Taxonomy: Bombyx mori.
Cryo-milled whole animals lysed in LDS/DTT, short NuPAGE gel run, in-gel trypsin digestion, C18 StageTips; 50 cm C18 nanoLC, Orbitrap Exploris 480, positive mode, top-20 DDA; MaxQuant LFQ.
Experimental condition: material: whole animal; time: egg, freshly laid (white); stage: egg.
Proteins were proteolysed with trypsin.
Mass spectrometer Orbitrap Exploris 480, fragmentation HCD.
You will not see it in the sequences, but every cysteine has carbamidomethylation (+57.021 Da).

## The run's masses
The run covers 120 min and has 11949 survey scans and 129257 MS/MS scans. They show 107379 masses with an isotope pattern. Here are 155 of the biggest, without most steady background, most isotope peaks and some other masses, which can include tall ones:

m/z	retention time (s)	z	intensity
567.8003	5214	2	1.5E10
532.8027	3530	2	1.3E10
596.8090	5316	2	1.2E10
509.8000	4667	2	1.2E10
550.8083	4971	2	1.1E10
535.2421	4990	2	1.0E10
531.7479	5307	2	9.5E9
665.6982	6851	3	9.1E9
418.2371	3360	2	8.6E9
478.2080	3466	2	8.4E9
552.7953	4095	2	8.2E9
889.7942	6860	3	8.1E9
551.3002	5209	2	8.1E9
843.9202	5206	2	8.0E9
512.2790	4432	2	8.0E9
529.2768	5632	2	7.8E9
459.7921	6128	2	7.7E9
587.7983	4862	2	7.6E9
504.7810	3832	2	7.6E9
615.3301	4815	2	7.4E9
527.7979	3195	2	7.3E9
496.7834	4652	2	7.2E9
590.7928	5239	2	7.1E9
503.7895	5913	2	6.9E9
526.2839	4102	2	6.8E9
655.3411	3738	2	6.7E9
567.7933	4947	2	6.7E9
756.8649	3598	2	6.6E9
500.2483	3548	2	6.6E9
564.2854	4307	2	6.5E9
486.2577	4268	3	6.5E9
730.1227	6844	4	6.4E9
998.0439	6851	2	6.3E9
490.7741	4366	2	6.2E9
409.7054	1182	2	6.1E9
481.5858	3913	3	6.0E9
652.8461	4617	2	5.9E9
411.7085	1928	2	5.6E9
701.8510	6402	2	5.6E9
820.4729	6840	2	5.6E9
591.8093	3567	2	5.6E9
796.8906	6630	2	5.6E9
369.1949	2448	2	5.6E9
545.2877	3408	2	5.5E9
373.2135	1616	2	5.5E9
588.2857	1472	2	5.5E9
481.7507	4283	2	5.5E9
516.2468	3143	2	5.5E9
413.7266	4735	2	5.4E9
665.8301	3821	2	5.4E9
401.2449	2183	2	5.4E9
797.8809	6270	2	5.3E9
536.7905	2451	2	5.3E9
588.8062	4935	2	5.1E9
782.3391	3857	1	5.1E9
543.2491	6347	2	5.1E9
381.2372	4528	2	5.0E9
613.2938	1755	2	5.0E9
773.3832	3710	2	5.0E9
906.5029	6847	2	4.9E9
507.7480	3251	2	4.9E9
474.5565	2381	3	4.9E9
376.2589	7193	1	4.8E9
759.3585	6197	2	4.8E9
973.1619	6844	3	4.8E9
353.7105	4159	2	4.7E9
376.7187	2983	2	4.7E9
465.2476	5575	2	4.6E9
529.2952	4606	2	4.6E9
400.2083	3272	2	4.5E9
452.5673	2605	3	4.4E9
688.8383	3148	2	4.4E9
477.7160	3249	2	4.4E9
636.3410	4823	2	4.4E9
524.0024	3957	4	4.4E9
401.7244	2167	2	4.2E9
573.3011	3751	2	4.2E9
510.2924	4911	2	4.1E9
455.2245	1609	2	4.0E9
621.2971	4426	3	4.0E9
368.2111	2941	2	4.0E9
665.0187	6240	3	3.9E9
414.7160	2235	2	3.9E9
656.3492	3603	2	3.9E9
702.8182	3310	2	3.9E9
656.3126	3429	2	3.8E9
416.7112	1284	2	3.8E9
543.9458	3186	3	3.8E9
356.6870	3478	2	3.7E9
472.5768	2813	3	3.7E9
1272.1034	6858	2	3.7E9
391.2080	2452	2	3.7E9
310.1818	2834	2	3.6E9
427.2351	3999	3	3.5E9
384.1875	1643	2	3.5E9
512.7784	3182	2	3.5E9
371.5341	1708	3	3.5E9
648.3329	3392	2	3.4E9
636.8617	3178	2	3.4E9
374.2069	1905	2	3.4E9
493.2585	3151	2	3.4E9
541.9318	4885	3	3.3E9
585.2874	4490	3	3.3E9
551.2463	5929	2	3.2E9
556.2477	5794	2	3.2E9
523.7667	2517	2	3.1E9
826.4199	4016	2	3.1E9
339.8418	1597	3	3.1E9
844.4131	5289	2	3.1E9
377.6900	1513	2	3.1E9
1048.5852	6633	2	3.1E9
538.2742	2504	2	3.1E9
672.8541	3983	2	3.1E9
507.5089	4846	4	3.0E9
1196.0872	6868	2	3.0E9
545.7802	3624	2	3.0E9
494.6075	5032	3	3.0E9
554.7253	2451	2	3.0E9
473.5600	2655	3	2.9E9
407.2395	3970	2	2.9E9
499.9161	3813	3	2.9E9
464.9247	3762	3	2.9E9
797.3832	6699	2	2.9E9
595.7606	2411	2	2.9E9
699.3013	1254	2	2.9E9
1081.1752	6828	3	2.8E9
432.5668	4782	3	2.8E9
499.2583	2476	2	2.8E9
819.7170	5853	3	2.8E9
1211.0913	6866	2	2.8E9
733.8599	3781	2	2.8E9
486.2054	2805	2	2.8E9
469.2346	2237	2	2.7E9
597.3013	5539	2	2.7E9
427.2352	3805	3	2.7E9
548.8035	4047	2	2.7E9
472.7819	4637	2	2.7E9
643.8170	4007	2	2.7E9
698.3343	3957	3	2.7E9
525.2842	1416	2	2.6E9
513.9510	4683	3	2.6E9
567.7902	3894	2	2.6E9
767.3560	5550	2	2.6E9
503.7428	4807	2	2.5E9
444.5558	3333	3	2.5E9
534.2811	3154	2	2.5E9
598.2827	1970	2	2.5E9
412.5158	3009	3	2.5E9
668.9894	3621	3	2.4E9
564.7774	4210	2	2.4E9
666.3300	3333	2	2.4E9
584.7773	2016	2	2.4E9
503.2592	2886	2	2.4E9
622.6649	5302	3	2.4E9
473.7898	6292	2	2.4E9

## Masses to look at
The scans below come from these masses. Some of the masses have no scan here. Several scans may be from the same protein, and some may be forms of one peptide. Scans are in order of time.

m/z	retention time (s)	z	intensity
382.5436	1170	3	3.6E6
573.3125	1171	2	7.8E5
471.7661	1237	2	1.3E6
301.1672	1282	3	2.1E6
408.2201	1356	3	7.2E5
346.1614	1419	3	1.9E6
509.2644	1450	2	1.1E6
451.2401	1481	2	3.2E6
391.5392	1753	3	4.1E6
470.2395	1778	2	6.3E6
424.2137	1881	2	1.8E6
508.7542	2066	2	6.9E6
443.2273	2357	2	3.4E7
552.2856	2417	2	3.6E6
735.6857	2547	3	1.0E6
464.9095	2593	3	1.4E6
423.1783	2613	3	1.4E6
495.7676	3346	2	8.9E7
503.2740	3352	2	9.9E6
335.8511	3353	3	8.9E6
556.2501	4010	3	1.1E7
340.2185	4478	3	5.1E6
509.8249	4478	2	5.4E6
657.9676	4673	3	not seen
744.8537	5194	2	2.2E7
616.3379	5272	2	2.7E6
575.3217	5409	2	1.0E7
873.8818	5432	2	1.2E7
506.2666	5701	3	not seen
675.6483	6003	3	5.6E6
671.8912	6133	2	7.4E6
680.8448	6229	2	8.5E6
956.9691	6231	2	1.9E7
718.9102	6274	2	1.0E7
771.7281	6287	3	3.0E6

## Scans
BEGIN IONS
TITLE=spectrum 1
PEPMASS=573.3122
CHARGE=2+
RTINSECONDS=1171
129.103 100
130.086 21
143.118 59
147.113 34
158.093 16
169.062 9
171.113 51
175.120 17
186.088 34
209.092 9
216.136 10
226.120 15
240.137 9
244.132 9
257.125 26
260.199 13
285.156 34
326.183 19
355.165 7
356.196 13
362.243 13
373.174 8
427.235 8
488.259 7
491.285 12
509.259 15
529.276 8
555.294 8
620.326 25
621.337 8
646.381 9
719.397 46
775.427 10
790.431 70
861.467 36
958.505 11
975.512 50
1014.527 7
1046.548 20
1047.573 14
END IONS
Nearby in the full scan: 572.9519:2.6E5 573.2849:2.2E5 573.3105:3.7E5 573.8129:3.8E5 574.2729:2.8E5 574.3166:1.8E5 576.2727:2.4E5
Leading candidate: VANAAVEESKK, 0.99
Assignments:
  129.103 y1-H2O
  130.086 y1-NH3
  143.118 a2
  147.113 y1
  158.093 internal AN-CO
  171.113 b2
  186.088 internal AN
  216.136 internal SK
  257.125 internal ANA
  285.156 b3
  356.196 b4
  362.243 y3
  427.235 b5
  488.259 y9^2
  491.285 y4
  620.326 y5
  719.397 y6
  790.431 y7
  861.467 y8
  975.512 y9
  1046.548 y10

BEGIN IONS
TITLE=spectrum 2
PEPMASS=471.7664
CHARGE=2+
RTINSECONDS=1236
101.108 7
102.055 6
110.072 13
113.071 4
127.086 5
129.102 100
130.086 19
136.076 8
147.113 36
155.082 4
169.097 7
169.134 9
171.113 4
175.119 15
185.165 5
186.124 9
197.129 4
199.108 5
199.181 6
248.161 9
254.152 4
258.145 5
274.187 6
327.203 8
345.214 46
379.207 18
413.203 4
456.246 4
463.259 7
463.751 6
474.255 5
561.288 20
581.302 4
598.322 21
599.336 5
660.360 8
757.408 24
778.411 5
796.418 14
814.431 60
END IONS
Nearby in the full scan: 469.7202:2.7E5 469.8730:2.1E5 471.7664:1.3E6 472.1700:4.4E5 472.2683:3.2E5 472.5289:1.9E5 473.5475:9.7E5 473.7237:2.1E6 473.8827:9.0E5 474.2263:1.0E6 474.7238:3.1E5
Leading candidate: KGPVSEPTK, 0.99
Assignments:
  101.108 a1
  102.055 imm E
  127.086 internal GP-CO
  129.102 y1-H2O
  130.086 y1-NH3
  147.113 y1
  155.082 internal GP
  169.097 b2-NH3
  169.134 internal PV-CO
  171.113 internal PT-CO
  186.124 b2
  197.129 internal PV
  199.108 internal PT
  248.161 y2
  254.152 internal GPV
  327.203 y3-H2O
  345.214 y3
  379.207 y7^2
  413.203 internal PVSE
  456.246 y4-H2O
  463.259 precursor-NH3^2
  474.255 y4
  561.288 y5
  581.302 b6-NH3
  598.322 b6
  660.360 y6
  757.408 y7
  778.411 b8-H2O
  796.418 b8
  814.431 y8

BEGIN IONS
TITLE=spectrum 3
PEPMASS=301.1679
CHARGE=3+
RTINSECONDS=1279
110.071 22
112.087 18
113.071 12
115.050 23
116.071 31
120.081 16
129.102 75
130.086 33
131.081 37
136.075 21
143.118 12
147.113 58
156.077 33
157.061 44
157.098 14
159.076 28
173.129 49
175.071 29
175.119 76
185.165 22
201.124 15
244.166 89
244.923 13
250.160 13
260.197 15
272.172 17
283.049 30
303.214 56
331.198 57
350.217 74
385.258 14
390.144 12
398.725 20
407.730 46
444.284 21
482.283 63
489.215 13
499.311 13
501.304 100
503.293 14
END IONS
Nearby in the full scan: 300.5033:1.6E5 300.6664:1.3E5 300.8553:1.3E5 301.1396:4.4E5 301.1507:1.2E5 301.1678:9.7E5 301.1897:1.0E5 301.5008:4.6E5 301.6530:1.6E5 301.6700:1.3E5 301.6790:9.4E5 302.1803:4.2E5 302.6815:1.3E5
Leading candidate: SDSIARPR, 0.99
Assignments:
  112.087 imm R-NH3
  175.071 a2
  175.119 y1
  250.160 y4^2
  272.172 y2
  350.217 y6^2
  398.725 y7-H2O^2
  407.730 y7^2
  482.283 y4-NH3
  499.311 y4

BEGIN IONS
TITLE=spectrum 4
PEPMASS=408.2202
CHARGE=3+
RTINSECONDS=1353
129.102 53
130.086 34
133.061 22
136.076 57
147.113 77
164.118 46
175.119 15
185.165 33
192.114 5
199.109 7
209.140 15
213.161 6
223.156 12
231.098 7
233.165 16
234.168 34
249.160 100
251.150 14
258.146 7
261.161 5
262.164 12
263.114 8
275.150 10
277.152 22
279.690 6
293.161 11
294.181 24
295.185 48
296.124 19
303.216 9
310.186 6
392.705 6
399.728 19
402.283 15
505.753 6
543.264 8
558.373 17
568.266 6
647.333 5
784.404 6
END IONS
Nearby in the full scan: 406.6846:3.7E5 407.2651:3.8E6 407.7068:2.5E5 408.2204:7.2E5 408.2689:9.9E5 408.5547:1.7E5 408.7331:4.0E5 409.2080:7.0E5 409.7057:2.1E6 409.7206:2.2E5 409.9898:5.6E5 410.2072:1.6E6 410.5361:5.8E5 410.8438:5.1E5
Leading candidate: IVPEHQTEAAK, 0.90
Assignments:
  129.102 y1-H2O
  130.086 y1-NH3
  147.113 y1
  185.165 a2
  213.161 b2
  392.705 y7^2
  505.753 y9^2
  647.333 y6
  784.404 y7

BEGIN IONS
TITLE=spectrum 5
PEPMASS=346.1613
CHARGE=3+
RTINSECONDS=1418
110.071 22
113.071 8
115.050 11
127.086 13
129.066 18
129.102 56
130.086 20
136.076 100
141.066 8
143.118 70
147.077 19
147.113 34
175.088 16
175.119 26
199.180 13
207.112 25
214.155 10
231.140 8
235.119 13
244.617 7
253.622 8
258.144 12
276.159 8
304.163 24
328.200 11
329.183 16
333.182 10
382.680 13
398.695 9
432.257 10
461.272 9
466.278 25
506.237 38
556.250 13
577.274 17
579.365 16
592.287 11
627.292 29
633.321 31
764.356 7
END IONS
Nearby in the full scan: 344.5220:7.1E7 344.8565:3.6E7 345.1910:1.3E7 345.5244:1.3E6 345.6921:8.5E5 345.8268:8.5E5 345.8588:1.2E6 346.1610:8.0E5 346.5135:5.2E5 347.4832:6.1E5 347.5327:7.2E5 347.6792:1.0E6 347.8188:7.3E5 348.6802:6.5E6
Leading candidate: SSPHAMYSR via the M+1 peak, 0.70; other, 0.30
Assignments:
  110.071 imm H
  136.076 imm Y
  147.077 a2
  175.119 y1
  382.680 y6^2
  556.250 y4
  627.292 y5
  764.356 y6

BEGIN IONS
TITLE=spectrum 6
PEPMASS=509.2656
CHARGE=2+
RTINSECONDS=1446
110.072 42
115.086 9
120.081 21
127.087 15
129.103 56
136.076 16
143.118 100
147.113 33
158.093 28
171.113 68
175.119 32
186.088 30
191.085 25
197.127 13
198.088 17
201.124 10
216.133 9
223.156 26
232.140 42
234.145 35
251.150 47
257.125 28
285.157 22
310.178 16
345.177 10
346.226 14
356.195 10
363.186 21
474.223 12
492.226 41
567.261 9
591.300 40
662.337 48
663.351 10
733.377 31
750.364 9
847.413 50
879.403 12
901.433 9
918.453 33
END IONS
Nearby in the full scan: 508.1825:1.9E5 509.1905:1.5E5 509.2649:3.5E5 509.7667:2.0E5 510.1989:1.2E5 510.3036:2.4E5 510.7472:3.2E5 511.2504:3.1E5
Compared with scan 1, the neutral mass is about 128.09 Da lighter. Shared peaks include scan 1's b2, b3, b4 and y1. Shifted by that mass: that scan's y3 to 234.145 (y2 here), y4 to 363.186 (y3 here), y5 to 492.226 (y4 here), y6 to 591.300 (y5 here), y7 to 662.337 (y6 here).
Leading candidate: VANAAVEESK, 0.99
Assignments:
  129.103 y1-H2O
  143.118 a2
  147.113 y1
  158.093 internal AN-CO
  171.113 b2
  186.088 internal AN
  216.133 y2-H2O
  234.145 y2
  257.125 internal ANA
  285.157 b3
  345.177 y3-H2O
  356.195 b4
  363.186 y3
  474.223 y4-H2O
  492.226 y4
  591.300 y5
  662.337 y6
  733.377 y7
  847.413 y8
  901.433 y9-NH3
  918.453 y9

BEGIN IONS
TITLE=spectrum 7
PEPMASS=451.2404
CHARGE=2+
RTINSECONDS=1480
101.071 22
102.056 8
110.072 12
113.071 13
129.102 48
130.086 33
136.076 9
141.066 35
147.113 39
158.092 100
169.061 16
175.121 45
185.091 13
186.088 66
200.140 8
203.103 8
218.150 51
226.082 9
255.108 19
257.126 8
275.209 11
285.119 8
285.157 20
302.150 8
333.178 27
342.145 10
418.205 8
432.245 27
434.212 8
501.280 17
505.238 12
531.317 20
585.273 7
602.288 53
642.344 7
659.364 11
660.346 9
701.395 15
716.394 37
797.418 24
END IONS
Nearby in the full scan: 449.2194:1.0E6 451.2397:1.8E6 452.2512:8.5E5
Leading candidate: NAGQVVDAK, 0.99
Assignments:
  101.071 imm Q
  129.102 y1-H2O
  130.086 y1-NH3
  147.113 y1
  158.092 a2
  169.061 b2-NH3
  186.088 b2
  200.140 y2-H2O
  218.150 y2
  226.082 b3-NH3
  257.126 internal AGQ
  285.157 internal GQV
  333.178 y3
  432.245 y4
  531.317 y5
  642.344 y6-NH3
  716.394 y7

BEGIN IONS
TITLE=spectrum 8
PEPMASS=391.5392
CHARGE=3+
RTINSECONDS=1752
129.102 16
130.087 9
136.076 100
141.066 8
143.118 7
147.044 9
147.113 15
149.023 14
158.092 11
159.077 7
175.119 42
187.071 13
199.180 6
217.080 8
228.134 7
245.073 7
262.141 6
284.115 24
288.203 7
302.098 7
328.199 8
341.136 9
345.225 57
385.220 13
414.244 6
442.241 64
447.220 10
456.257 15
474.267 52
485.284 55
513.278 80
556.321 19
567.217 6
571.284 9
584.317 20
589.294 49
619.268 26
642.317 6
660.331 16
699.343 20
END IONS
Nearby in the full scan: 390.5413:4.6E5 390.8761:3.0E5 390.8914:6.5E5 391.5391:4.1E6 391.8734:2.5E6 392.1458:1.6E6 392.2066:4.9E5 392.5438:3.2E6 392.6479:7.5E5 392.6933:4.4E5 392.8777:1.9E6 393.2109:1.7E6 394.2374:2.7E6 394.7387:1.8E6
Leading candidate: RVEGAADEGLR, 0.99
Assignments:
  158.092 y1-NH3
  159.077 internal EG-CO
  175.119 y1
  187.071 internal EG
  288.203 y2
  302.098 internal DEG
  328.199 y3-NH3
  345.225 y3
  385.220 b3
  414.244 a4
  442.241 b4
  456.257 y4-H2O
  474.267 y4
  485.284 a5
  513.278 b5
  556.321 a6
  571.284 y5-H2O
  584.317 b6
  589.294 y5
  642.317 y6-H2O
  660.331 y6
  699.343 b7

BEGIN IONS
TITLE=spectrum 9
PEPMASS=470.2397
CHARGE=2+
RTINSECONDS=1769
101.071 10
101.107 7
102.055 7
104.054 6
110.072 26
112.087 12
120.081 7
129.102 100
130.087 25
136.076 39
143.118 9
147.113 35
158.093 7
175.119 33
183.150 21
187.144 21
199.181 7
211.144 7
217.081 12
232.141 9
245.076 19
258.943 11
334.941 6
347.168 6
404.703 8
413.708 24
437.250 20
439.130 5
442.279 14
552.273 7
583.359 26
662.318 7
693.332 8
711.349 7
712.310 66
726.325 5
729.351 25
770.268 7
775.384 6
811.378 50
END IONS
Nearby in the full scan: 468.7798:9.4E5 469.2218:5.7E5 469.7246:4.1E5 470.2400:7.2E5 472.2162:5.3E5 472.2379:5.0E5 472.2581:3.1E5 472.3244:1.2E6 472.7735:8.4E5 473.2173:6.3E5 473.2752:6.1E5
Leading candidate: KVCDYVR, 0.99
Assignments:
  101.107 a1
  112.087 imm R-NH3
  136.076 imm Y
  158.093 y1-NH3
  175.119 y1
  211.144 b2-NH3
  437.250 y3
  439.130 internal CDY
  552.273 y4
  712.310 y5
  811.378 y6

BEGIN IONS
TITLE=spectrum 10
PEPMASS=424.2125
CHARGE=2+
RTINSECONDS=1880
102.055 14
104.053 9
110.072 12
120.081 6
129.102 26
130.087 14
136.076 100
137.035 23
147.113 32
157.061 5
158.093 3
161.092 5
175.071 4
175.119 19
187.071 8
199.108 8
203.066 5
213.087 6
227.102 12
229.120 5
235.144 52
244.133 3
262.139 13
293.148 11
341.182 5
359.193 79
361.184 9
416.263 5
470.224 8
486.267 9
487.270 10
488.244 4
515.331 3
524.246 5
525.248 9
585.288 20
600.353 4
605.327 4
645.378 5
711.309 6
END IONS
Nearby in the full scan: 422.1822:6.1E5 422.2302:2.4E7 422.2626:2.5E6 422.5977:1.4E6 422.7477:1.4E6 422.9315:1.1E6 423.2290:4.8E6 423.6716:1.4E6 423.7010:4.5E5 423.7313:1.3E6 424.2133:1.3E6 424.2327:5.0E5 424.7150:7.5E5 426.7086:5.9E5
Leading candidate: VYPEPDK, 0.99
Assignments:
  102.055 imm E
  129.102 y1-H2O
  130.087 y1-NH3
  136.076 imm Y
  147.113 y1
  199.108 internal PE-CO
  213.087 internal PD
  227.102 internal PE
  235.144 a2
  262.139 y2
  293.148 y5^2
  341.182 y3-H2O
  359.193 y3
  470.224 y4-H2O
  585.288 y5

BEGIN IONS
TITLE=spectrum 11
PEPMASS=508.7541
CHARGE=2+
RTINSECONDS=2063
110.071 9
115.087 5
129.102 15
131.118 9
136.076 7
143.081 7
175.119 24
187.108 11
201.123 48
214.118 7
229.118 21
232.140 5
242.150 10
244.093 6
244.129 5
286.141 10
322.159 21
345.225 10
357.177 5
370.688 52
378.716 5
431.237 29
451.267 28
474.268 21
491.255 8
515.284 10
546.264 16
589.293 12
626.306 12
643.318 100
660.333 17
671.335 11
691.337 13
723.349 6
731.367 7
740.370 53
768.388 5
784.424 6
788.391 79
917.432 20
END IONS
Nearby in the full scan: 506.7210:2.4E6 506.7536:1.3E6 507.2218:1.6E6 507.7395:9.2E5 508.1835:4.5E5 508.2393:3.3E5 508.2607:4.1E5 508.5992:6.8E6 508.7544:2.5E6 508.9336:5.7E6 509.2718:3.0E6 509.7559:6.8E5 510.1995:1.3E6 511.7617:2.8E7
Against scan 8, the neutral mass is about 156.10 Da lighter. Recurring here: scan 8's y1, y3, y4, y5 and y6. Moved by the same mass: scan 8's b3 to 229.118 (b2 here), b4 to 286.141 (b3 here), b5 to 357.177 (b4 here).
Leading candidate: VEGAADEGLR, 0.99
Assignments:
  175.119 y1
  201.123 a2
  229.118 b2
  286.141 b3
  322.159 y6-NH3^2
  345.225 y3
  357.177 b4
  474.268 y4
  589.293 y5
  660.333 y6
  731.367 y7
  788.391 y8
  917.432 y9

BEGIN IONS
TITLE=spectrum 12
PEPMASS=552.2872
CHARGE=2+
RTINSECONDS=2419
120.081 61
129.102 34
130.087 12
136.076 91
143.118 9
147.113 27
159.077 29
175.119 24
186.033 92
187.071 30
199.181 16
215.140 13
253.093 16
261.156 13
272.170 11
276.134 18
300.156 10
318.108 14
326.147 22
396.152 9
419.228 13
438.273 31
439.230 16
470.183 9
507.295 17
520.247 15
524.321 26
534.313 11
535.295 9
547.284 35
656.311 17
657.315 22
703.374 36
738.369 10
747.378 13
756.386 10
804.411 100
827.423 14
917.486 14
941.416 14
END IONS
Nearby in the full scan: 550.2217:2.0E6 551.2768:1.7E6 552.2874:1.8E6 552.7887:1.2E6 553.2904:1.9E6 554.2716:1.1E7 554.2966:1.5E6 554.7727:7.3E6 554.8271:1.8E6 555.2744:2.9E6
Leading candidate: DAITGVGASANK, 0.99
Assignments:
  129.102 y1-H2O
  130.087 y1-NH3
  147.113 y1
  159.077 a2
  187.071 b2
  261.156 y2
  300.156 b3
  419.228 y4
  547.284 y6
  703.374 y8

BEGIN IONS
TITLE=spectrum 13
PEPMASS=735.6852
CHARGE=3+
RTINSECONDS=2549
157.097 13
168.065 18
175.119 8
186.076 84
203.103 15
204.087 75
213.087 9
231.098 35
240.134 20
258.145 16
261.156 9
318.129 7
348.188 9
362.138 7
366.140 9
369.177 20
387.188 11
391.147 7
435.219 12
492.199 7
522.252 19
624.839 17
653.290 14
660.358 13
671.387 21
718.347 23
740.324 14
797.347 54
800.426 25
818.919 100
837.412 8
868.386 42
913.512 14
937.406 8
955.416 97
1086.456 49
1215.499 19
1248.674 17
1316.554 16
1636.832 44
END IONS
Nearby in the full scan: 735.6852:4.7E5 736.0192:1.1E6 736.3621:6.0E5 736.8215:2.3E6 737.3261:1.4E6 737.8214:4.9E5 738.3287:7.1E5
Leading candidate: STEAPTHIEPTVQAR with O-linked sugar of composition HexNAc2Hex1 (+568.212 Da); the site is not settled, 0.90
Assignments:
  168.065 HexNAc-2H2O oxonium
  175.119 y1
  186.076 HexNAc-H2O oxonium
  203.103 internal TE-CO
  204.087 HexNAc oxonium
  213.087 internal TE-H2O
  231.098 internal TE
  318.129 b3
  366.140 HexHexNAc oxonium
  624.839 y11^2
  660.358 y12^2
  671.387 y6
  800.426 y7
  818.919 Y0^2
  837.412 b8
  913.512 y8
  1248.674 y11
  1636.832 Y0

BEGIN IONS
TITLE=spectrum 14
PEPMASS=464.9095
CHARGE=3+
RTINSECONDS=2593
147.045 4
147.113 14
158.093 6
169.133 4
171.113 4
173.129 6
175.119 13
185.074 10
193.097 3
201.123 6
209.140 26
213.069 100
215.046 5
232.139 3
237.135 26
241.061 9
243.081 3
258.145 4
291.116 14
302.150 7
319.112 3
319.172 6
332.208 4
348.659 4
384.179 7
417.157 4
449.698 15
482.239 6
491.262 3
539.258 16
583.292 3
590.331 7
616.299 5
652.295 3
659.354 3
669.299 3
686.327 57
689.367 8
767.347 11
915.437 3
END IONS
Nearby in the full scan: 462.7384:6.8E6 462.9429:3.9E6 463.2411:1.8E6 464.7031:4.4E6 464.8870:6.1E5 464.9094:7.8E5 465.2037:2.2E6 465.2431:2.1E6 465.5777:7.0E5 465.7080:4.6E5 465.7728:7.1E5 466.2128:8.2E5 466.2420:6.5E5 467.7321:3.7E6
Leading candidate: AVIGHGIEPEDQK, 0.45; other, 0.55
Assignments:
  147.113 y1
  171.113 b2
  258.145 y2-NH3
  616.299 y5
  915.437 y8

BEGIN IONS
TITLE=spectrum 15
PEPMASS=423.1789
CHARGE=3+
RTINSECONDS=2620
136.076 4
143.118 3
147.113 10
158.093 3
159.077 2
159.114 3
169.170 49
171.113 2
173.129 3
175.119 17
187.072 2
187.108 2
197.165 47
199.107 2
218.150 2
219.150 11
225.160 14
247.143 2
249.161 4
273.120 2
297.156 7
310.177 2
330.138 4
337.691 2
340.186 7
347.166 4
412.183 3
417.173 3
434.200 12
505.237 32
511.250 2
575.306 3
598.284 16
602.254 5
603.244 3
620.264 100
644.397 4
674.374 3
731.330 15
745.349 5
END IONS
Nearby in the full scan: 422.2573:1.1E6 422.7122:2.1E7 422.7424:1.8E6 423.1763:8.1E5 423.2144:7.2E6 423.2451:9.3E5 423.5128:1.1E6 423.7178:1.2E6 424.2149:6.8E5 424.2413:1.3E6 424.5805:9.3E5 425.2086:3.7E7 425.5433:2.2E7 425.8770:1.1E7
Leading candidate: not identified

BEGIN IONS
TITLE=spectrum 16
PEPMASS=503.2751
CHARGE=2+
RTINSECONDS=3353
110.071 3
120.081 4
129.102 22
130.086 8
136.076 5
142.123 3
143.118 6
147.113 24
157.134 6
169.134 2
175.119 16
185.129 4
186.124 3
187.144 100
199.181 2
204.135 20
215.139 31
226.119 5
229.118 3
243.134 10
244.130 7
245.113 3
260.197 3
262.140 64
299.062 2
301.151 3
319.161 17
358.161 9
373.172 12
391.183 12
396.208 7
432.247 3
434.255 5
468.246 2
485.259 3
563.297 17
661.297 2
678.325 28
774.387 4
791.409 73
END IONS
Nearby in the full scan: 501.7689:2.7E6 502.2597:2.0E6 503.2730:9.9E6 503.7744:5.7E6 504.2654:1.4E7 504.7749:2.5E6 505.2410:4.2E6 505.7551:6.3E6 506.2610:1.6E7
Leading candidate: TILDEMKR, 0.99
Assignments:
  175.119 y1
  187.144 a2
  215.139 b2
  229.118 internal LD
  358.161 internal LDE
  396.208 y6^2
  434.255 y3
  563.297 y4
  661.297 y5-NH3
  678.325 y5
  774.387 y6-NH3
  791.409 y6

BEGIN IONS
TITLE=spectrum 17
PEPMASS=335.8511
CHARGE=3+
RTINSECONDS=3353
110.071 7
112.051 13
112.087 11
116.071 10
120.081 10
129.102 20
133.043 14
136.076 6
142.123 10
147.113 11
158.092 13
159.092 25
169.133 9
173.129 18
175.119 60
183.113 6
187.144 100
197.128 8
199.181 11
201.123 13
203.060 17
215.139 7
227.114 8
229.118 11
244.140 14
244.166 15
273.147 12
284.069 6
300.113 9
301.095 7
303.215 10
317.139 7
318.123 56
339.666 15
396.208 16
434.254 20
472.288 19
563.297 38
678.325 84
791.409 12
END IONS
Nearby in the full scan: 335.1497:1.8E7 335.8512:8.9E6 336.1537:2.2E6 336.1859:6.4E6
The same neutral mass as scan 16, at another charge and at about the same time. Recurring here: scan 16's b2, y1, y3, y4, y5, y6 and y6^2.
Leading candidate: TILDEMKR, 0.99
Assignments:
  112.087 imm R-NH3
  158.092 y1-NH3
  175.119 y1
  187.144 a2
  197.128 b2-H2O
  201.123 internal LD-CO
  215.139 b2
  229.118 internal LD
  273.147 y4-H2O^2
  303.215 y2
  339.666 y5^2
  396.208 y6^2
  434.254 y3
  563.297 y4
  678.325 y5
  791.409 y6

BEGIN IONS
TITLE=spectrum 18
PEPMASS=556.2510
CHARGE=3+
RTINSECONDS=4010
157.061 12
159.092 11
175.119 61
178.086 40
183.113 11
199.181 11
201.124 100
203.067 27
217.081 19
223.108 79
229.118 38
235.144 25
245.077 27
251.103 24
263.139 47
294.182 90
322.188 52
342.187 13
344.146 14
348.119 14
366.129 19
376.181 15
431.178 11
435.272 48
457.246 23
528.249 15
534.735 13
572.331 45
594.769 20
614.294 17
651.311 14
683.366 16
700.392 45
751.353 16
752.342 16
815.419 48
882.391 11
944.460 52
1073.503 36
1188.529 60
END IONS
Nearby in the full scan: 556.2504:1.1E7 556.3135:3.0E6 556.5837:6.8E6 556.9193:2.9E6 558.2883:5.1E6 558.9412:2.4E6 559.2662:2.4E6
Leading candidate: YSDLDEEDQHLFR, 0.99
Assignments:
  175.119 y1
  201.124 internal DL-CO
  203.067 internal SD
  217.081 internal DE-CO
  223.108 a2
  229.118 internal DL
  245.077 internal DE
  251.103 b2
  322.188 y2
  342.187 y5-NH3^2
  344.146 internal DLD
  348.119 b3-H2O
  366.129 b3
  431.178 internal SDLD
  435.272 y3
  528.249 y8-H2O^2
  572.331 y4
  594.769 y9^2
  651.311 y10^2
  683.366 y5-NH3
  700.392 y5
  752.342 y12^2
  815.419 y6
  944.460 y7
  1073.503 y8
  1188.529 y9

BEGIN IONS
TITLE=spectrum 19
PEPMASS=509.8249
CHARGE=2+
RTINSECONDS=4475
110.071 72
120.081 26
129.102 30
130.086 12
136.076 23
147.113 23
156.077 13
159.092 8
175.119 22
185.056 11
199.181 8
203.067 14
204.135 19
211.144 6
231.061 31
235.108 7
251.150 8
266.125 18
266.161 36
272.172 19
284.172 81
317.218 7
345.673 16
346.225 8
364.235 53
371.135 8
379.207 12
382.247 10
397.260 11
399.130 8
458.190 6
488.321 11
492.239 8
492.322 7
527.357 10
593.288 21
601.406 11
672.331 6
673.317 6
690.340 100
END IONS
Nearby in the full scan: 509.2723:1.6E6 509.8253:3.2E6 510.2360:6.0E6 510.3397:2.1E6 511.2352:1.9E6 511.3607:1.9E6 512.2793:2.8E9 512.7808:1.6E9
Leading candidate: GAHIIPLIGK, 0.99
Assignments:
  110.071 imm H
  129.102 y1-H2O
  130.086 y1-NH3
  147.113 y1
  204.135 y2
  266.125 b3
  317.218 y3
  364.235 internal HII
  379.207 b4
  527.357 y5

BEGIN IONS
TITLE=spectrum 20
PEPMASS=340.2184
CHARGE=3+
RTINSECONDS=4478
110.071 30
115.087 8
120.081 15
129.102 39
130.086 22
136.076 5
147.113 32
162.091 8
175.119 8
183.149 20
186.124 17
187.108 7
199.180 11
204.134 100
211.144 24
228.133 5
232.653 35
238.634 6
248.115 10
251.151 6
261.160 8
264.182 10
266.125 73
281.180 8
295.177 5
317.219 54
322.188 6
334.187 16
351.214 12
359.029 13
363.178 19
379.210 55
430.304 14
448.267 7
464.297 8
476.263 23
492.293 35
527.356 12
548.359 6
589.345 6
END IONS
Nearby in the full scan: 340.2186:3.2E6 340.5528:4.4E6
The same neutral mass as scan 19, in a different charge state and at about the same time. Recurring here: that scan's b3, b4, y1, y2, y3 and y5.
Leading candidate: GAHIIPLIGK, 0.99
Assignments:
  110.071 imm H
  129.102 y1-H2O
  130.086 y1-NH3
  147.113 y1
  183.149 internal IP-CO
  186.124 y2-H2O
  187.108 y2-NH3
  204.134 y2
  211.144 internal IP
  248.115 b3-H2O
  251.151 internal HI
  264.182 y5^2
  266.125 b3
  295.177 b6^2
  317.219 y3
  322.188 internal AHI
  351.214 a4
  379.210 b4
  430.304 y4
  464.297 a5
  492.293 b5
  527.356 y5
  589.345 b6

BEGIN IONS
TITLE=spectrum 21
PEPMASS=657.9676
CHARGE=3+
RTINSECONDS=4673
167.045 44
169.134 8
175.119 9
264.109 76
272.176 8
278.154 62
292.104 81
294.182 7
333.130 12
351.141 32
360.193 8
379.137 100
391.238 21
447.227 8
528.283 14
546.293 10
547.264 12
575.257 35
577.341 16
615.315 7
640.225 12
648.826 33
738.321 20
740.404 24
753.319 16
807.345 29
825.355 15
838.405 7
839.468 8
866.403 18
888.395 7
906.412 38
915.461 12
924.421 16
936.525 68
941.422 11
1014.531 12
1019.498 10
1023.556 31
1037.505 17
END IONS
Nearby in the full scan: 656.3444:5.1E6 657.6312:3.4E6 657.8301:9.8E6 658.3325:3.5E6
Leading candidate: unidentified

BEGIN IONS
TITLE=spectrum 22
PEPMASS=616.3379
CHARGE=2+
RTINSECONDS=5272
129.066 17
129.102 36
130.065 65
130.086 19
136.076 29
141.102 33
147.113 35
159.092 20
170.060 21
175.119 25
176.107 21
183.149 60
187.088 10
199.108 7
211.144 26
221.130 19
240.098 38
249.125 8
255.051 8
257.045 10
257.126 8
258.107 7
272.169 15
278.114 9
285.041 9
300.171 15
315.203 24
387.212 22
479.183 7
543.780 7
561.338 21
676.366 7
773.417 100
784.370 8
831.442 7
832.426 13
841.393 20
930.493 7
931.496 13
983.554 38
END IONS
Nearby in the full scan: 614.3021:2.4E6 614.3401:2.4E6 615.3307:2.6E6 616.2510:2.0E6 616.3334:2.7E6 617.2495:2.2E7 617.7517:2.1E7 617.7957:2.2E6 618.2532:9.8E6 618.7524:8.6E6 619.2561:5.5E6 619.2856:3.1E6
Leading candidate: FTPLPDSVLSR, 0.99
Assignments:
  175.119 y1
  221.130 a2
  249.125 b2
  272.169 y5-H2O^2
  387.212 y7^2
  561.338 y5
  676.366 y6
  773.417 y7
  983.554 y9

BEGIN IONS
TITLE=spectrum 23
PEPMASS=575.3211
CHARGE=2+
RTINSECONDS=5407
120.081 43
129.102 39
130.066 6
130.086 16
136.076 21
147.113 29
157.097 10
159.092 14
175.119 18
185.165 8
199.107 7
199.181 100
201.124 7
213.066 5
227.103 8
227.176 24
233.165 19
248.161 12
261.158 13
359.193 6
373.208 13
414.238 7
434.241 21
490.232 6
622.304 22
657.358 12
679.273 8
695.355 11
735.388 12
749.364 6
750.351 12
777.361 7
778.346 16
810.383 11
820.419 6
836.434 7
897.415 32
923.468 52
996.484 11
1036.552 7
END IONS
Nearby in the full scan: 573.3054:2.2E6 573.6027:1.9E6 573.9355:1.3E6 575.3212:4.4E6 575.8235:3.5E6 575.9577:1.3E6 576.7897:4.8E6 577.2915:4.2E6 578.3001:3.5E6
Leading candidate: IISTLGMWTK, 0.99
Assignments:
  129.102 y1-H2O
  130.086 y1-NH3
  147.113 y1
  159.092 imm W
  199.181 a2
  201.124 internal IS
  227.176 b2
  248.161 y2
  359.193 y6-H2O^2
  434.241 y3
  622.304 y5
  735.388 y6
  836.434 y7
  923.468 y8
  1036.552 y9

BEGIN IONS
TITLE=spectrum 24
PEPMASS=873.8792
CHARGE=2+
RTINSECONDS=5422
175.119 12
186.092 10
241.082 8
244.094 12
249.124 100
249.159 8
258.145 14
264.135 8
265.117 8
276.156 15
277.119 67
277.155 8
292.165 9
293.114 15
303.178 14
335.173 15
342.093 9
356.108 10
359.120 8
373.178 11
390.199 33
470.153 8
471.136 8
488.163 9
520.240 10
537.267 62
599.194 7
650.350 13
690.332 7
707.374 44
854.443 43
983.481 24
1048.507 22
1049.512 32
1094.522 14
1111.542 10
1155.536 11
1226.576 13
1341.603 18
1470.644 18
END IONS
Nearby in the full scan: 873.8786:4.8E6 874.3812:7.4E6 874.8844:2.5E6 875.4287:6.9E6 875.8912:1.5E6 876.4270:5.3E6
Leading candidate: FEEDDQEFGIFNEK, 0.99
Assignments:
  244.094 internal DQ
  249.124 a2
  258.145 y2-H2O
  276.156 y2
  277.119 b2
  359.120 internal DDQ
  390.199 y3
  488.163 internal EDDQ
  520.240 y4-NH3
  537.267 y4
  650.350 y5
  707.374 y6
  854.443 y7
  983.481 y8
  1094.522 y9-NH3
  1111.542 y9
  1226.576 y10
  1341.603 y11
  1470.644 y12

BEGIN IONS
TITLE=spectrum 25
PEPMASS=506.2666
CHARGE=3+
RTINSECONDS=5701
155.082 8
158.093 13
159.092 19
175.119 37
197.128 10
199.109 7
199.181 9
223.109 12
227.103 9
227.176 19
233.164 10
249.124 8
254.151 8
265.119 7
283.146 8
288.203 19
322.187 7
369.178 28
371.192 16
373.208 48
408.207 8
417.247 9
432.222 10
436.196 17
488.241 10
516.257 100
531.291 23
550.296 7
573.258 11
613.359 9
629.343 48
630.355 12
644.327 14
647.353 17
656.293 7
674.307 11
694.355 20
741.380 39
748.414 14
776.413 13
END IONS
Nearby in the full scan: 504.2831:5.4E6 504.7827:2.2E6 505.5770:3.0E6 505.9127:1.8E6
Leading candidate: RFPDIFPGVDPEK, 0.99
Assignments:
  155.082 internal PG
  199.109 internal PE-CO
  227.103 internal PE
  254.151 internal PGV
  369.178 internal PGVD
  371.192 y7^2
  373.208 y3
  488.241 y4
  516.257 b4
  629.343 b5
  644.327 y6
  741.380 y7
  748.414 a6
  776.413 b6

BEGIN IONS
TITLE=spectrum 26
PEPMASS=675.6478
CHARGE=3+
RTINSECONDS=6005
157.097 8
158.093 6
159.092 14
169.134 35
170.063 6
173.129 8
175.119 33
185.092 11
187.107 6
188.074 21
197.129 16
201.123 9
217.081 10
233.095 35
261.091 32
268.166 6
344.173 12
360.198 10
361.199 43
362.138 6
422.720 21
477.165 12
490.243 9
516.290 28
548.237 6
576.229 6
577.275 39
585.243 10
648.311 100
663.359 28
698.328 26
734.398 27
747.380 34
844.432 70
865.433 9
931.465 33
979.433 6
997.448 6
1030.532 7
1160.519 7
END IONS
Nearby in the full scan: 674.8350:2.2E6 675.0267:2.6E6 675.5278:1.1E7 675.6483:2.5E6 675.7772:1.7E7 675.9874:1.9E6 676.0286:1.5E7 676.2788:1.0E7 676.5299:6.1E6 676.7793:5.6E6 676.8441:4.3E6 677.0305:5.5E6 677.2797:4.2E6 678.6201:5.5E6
Leading candidate: DGQFHIPDSYMAFGVGQR, 0.99
Assignments:
  158.093 y1-NH3
  175.119 y1
  360.198 y3
  516.290 y5
  585.243 b5
  663.359 y6
  698.328 b6
  734.398 y7
  865.433 y8
  979.433 b9-H2O
  997.448 b9
  1160.519 b10

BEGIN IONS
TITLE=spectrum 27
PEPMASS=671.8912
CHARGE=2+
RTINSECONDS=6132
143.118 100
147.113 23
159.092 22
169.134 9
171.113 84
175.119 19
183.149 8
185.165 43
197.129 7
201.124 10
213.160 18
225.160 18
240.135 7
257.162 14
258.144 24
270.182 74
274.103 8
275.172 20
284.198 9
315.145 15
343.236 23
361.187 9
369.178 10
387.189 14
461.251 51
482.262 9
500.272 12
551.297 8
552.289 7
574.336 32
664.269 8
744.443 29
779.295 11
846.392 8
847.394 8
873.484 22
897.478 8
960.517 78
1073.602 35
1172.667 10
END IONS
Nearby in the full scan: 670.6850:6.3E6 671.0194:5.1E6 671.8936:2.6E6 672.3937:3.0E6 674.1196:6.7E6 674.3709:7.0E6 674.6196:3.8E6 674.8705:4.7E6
Leading candidate: GIVLSEGILWQK, 0.99
Assignments:
  143.118 a2
  147.113 y1
  159.092 imm W
  171.113 b2
  185.165 internal IV-CO
  201.124 internal LS
  213.160 internal IV
  257.162 y2-H2O
  258.144 y2-NH3
  270.182 b3
  274.103 internal SEG
  275.172 y2
  284.198 internal GIL
  315.145 internal WQ
  387.189 internal LSEG
  461.251 y3
  574.336 y4
  744.443 y6
  873.484 y7
  960.517 y8
  1073.602 y9
  1172.667 y10

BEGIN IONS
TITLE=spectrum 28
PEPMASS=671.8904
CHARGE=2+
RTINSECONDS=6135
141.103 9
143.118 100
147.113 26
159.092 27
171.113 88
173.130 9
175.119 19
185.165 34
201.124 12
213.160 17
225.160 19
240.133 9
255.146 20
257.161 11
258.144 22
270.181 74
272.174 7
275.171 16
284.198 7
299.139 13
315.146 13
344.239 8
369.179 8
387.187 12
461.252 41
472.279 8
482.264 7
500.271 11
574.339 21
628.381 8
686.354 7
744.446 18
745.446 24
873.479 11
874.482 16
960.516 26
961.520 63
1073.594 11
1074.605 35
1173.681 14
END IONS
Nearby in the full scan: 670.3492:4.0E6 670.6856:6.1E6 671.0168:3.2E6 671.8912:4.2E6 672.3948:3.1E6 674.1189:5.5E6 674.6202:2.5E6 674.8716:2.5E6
Same precursor as scan 27 and at about the same time. Shared peaks include scan 27's y1, y2, y3, y4, y6, y7, y8 and y9.
Leading candidate: GIVLSEGILWQK, 0.99
Assignments:
  143.118 a2
  147.113 y1
  159.092 imm W
  171.113 b2
  173.130 internal LS-CO
  185.165 internal IV-CO
  201.124 internal LS
  213.160 internal IV
  257.161 y2-H2O
  258.144 y2-NH3
  270.181 b3
  275.171 y2
  284.198 internal GIL
  315.146 internal WQ
  387.187 internal LSEG
  461.252 y3
  574.339 y4
  744.446 y6
  873.479 y7
  960.516 y8
  1073.594 y9

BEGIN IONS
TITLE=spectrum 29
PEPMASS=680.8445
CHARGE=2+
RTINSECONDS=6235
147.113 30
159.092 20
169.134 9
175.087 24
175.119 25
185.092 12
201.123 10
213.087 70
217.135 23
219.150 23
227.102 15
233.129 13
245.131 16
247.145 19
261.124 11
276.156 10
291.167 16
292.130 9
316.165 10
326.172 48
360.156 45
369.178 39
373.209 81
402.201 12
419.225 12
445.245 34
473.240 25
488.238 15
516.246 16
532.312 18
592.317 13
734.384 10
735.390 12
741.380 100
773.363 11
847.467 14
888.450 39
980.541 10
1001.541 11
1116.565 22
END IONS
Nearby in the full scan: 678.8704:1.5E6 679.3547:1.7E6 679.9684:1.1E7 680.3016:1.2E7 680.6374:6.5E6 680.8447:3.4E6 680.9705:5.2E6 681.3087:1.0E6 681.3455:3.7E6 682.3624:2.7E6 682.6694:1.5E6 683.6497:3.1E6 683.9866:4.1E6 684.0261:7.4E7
Against scan 25, this peptide measures about 156.10 Da lighter. The peaks in common include that scan's y3, y4 and y7. Moved by the same mass: that scan's b4 to 360.156 (b3 here), b5 to 473.240 (b4 here).
Leading candidate: FPDIFPGVDPEK, 0.99
Assignments:
  147.113 y1
  185.092 internal PD-CO
  213.087 internal PD
  217.135 a2
  227.102 internal PE
  245.131 b2
  276.156 y2
  326.172 internal PDI
  360.156 b3
  369.178 internal PGVD
  373.209 y3
  445.245 a4
  473.240 b4
  488.238 y4
  741.380 y7
  888.450 y8
  1001.541 y9
  1116.565 y10

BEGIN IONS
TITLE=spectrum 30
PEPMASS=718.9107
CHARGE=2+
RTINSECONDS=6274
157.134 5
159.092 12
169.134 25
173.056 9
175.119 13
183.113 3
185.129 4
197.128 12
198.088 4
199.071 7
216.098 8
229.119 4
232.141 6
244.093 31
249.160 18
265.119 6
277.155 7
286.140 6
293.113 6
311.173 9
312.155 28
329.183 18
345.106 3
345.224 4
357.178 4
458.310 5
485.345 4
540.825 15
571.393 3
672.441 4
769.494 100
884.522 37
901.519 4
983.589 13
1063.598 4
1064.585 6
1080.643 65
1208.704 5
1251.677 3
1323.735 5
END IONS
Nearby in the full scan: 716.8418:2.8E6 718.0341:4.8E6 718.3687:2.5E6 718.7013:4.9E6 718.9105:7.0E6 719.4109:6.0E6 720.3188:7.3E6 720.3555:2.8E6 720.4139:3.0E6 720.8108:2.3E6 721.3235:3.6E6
Leading candidate: LN[+0.9840]GAPVDPTLLLGR, 0.99
Assignments:
  169.134 internal PV-CO
  173.056 internal N[+0.9840]G
  175.119 y1
  197.128 internal PV
  229.119 b2
  232.141 y2
  244.093 internal N[+0.9840]GA
  286.140 b3
  312.155 internal PVD
  329.183 a4
  345.224 y3
  357.178 b4
  458.310 y4
  540.825 y10^2
  571.393 y5
  672.441 y6
  769.494 y7
  884.522 y8
  983.589 y9
  1080.643 y10
  1208.704 y12
  1323.735 y13

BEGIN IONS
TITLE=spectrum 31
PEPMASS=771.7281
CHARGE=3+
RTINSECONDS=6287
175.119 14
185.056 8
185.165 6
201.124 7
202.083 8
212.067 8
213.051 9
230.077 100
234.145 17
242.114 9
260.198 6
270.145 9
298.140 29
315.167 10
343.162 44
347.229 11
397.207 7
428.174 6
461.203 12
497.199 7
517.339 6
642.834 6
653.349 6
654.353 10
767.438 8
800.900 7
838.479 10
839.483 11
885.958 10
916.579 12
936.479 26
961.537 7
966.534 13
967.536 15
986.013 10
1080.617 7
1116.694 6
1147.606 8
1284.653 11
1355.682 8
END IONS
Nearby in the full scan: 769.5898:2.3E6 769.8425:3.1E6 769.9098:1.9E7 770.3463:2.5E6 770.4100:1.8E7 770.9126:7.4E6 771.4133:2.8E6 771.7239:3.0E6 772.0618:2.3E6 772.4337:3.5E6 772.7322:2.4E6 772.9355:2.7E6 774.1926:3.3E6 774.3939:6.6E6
Leading candidate: DNLVTGLSSAAHDASQSAAGLLSK, 0.99
Assignments:
  201.124 internal VT
  202.083 a2
  212.067 b2-H2O
  213.051 b2-NH3
  230.077 b2
  234.145 y2
  315.167 a3
  343.162 b3
  347.229 y3
  517.339 y5
  642.834 y13^2
  800.900 y17^2
  885.958 y19^2
  936.479 y20^2
  961.537 y10
  986.013 y21^2
  1147.606 y12
  1284.653 y13
  1355.682 y14

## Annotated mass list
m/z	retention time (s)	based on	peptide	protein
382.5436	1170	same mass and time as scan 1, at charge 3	VANAAVEESKK	Perilipin-4-like (A0A8R2DLM7)
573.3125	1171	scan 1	VANAAVEESKK	Perilipin-4-like (A0A8R2DLM7)
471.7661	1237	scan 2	KGPVSEPTK	Uncharacterized protein (A0A8R1WHE0)
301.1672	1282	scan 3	SDSIARPR	Cytochrome P450 (A0A8R1WF28)
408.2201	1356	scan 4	IVPEHQTEAAK	Uncharacterized protein (A0A8R1WHE0)
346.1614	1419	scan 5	SSPHAMYSR via the M+1 peak (uncertain)	Cytochrome P450 (A0A8R1WF28), if the peptide is right
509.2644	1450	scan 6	VANAAVEESK	Perilipin-4-like (A0A8R2DLM7)
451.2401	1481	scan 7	NAGQVVDAK	Perilipin-4-like (A0A8R2DLM7)
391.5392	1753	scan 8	RVEGAADEGLR	Perilipin-4-like (A0A8R2DLM7)
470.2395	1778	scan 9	KVCDYVR	Ubiquitin-conjugating enzyme E2 H (A0A8R2AMB8)
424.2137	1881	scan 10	VYPEPDK	Cytochrome P450 (A0A8R1WF28)
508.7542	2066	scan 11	VEGAADEGLR	Perilipin-4-like (A0A8R2DLM7)
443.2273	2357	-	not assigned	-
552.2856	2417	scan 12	DAITGVGASANK	Ubiquitin-conjugating enzyme E2 H (A0A8R2AMB8)
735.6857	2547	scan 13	STEAPTHIEPTVQAR with O-linked sugar of composition HexNAc2Hex1 (+568.212 Da); the site is not settled	Uncharacterized protein (A0A8R1WHE0)
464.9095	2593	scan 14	AVIGHGIEPEDQK (only a guess)	Pre-mRNA-processing factor 6 (A0A8R2ALY3), if the peptide is right
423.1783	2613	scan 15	not assigned	-
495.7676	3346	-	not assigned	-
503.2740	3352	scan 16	TILDEMKR	Cytochrome P450 (A0A8R1WF28)
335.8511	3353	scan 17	TILDEMKR	Cytochrome P450 (A0A8R1WF28)
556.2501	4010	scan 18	YSDLDEEDQHLFR	Cuticle protein (A0A8R1WJW6)
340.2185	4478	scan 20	GAHIIPLIGK	Cytochrome P450 (A0A8R1WF28)
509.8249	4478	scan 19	GAHIIPLIGK	Cytochrome P450 (A0A8R1WF28)
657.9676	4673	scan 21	not assigned	-
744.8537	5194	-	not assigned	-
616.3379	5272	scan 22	FTPLPDSVLSR	Pre-mRNA-processing factor 6 (A0A8R2ALY3)
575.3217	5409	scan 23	IISTLGMWTK	Cytochrome P450 (A0A8R1WF28)
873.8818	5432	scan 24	FEEDDQEFGIFNEK	Cytochrome P450 (A0A8R1WF28)
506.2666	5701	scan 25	RFPDIFPGVDPEK	Cytochrome P450 (A0A8R1WF28)
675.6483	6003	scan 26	DGQFHIPDSYMAFGVGQR	Cytochrome P450 (A0A8R1WF28)
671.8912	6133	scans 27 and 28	GIVLSEGILWQK	Cytochrome P450 (A0A8R1WF28)
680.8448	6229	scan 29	FPDIFPGVDPEK	Cytochrome P450 (A0A8R1WF28)
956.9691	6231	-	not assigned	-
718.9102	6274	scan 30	LN[+0.9840]GAPVDPTLLLGR	Cytochrome P450 (A0A8R1WF28)
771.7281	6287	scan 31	DNLVTGLSSAAHDASQSAAGLLSK	Perilipin-4-like (A0A8R2DLM7)

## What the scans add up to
- Scans 1, 6, 7, 8, 11 and 31: 6 peptides of Perilipin-4-like (A0A8R2DLM7). These scans cover residues 766-776, 799-818 and 831-854 of its 861 residues.
- Scans 2, 4 and 13: 3 peptides of Uncharacterized protein (101735445, A0A8R1WHE0). These scans cover residues 120-139 and 164-178 of its 217 residues.
- Scans 3, 10, 16, 17, 19, 20, 23, 24, 25, 26, 27, 28, 29 and 30: 11 peptides of Cytochrome P450 (A0A8R1WF28). These scans cover residues 7-16, 124-131, 142-153, 193-206, 221-234, 262-269, 316-328, 427-436, 443-449 and 458-475 of its 533 residues. Scan 5 may belong here too.
- Scans 9 and 12: 2 peptides of Ubiquitin-conjugating enzyme E2 H (A0A8R2AMB8). These scans cover residues 140-146 and 158-169 of its 195 residues.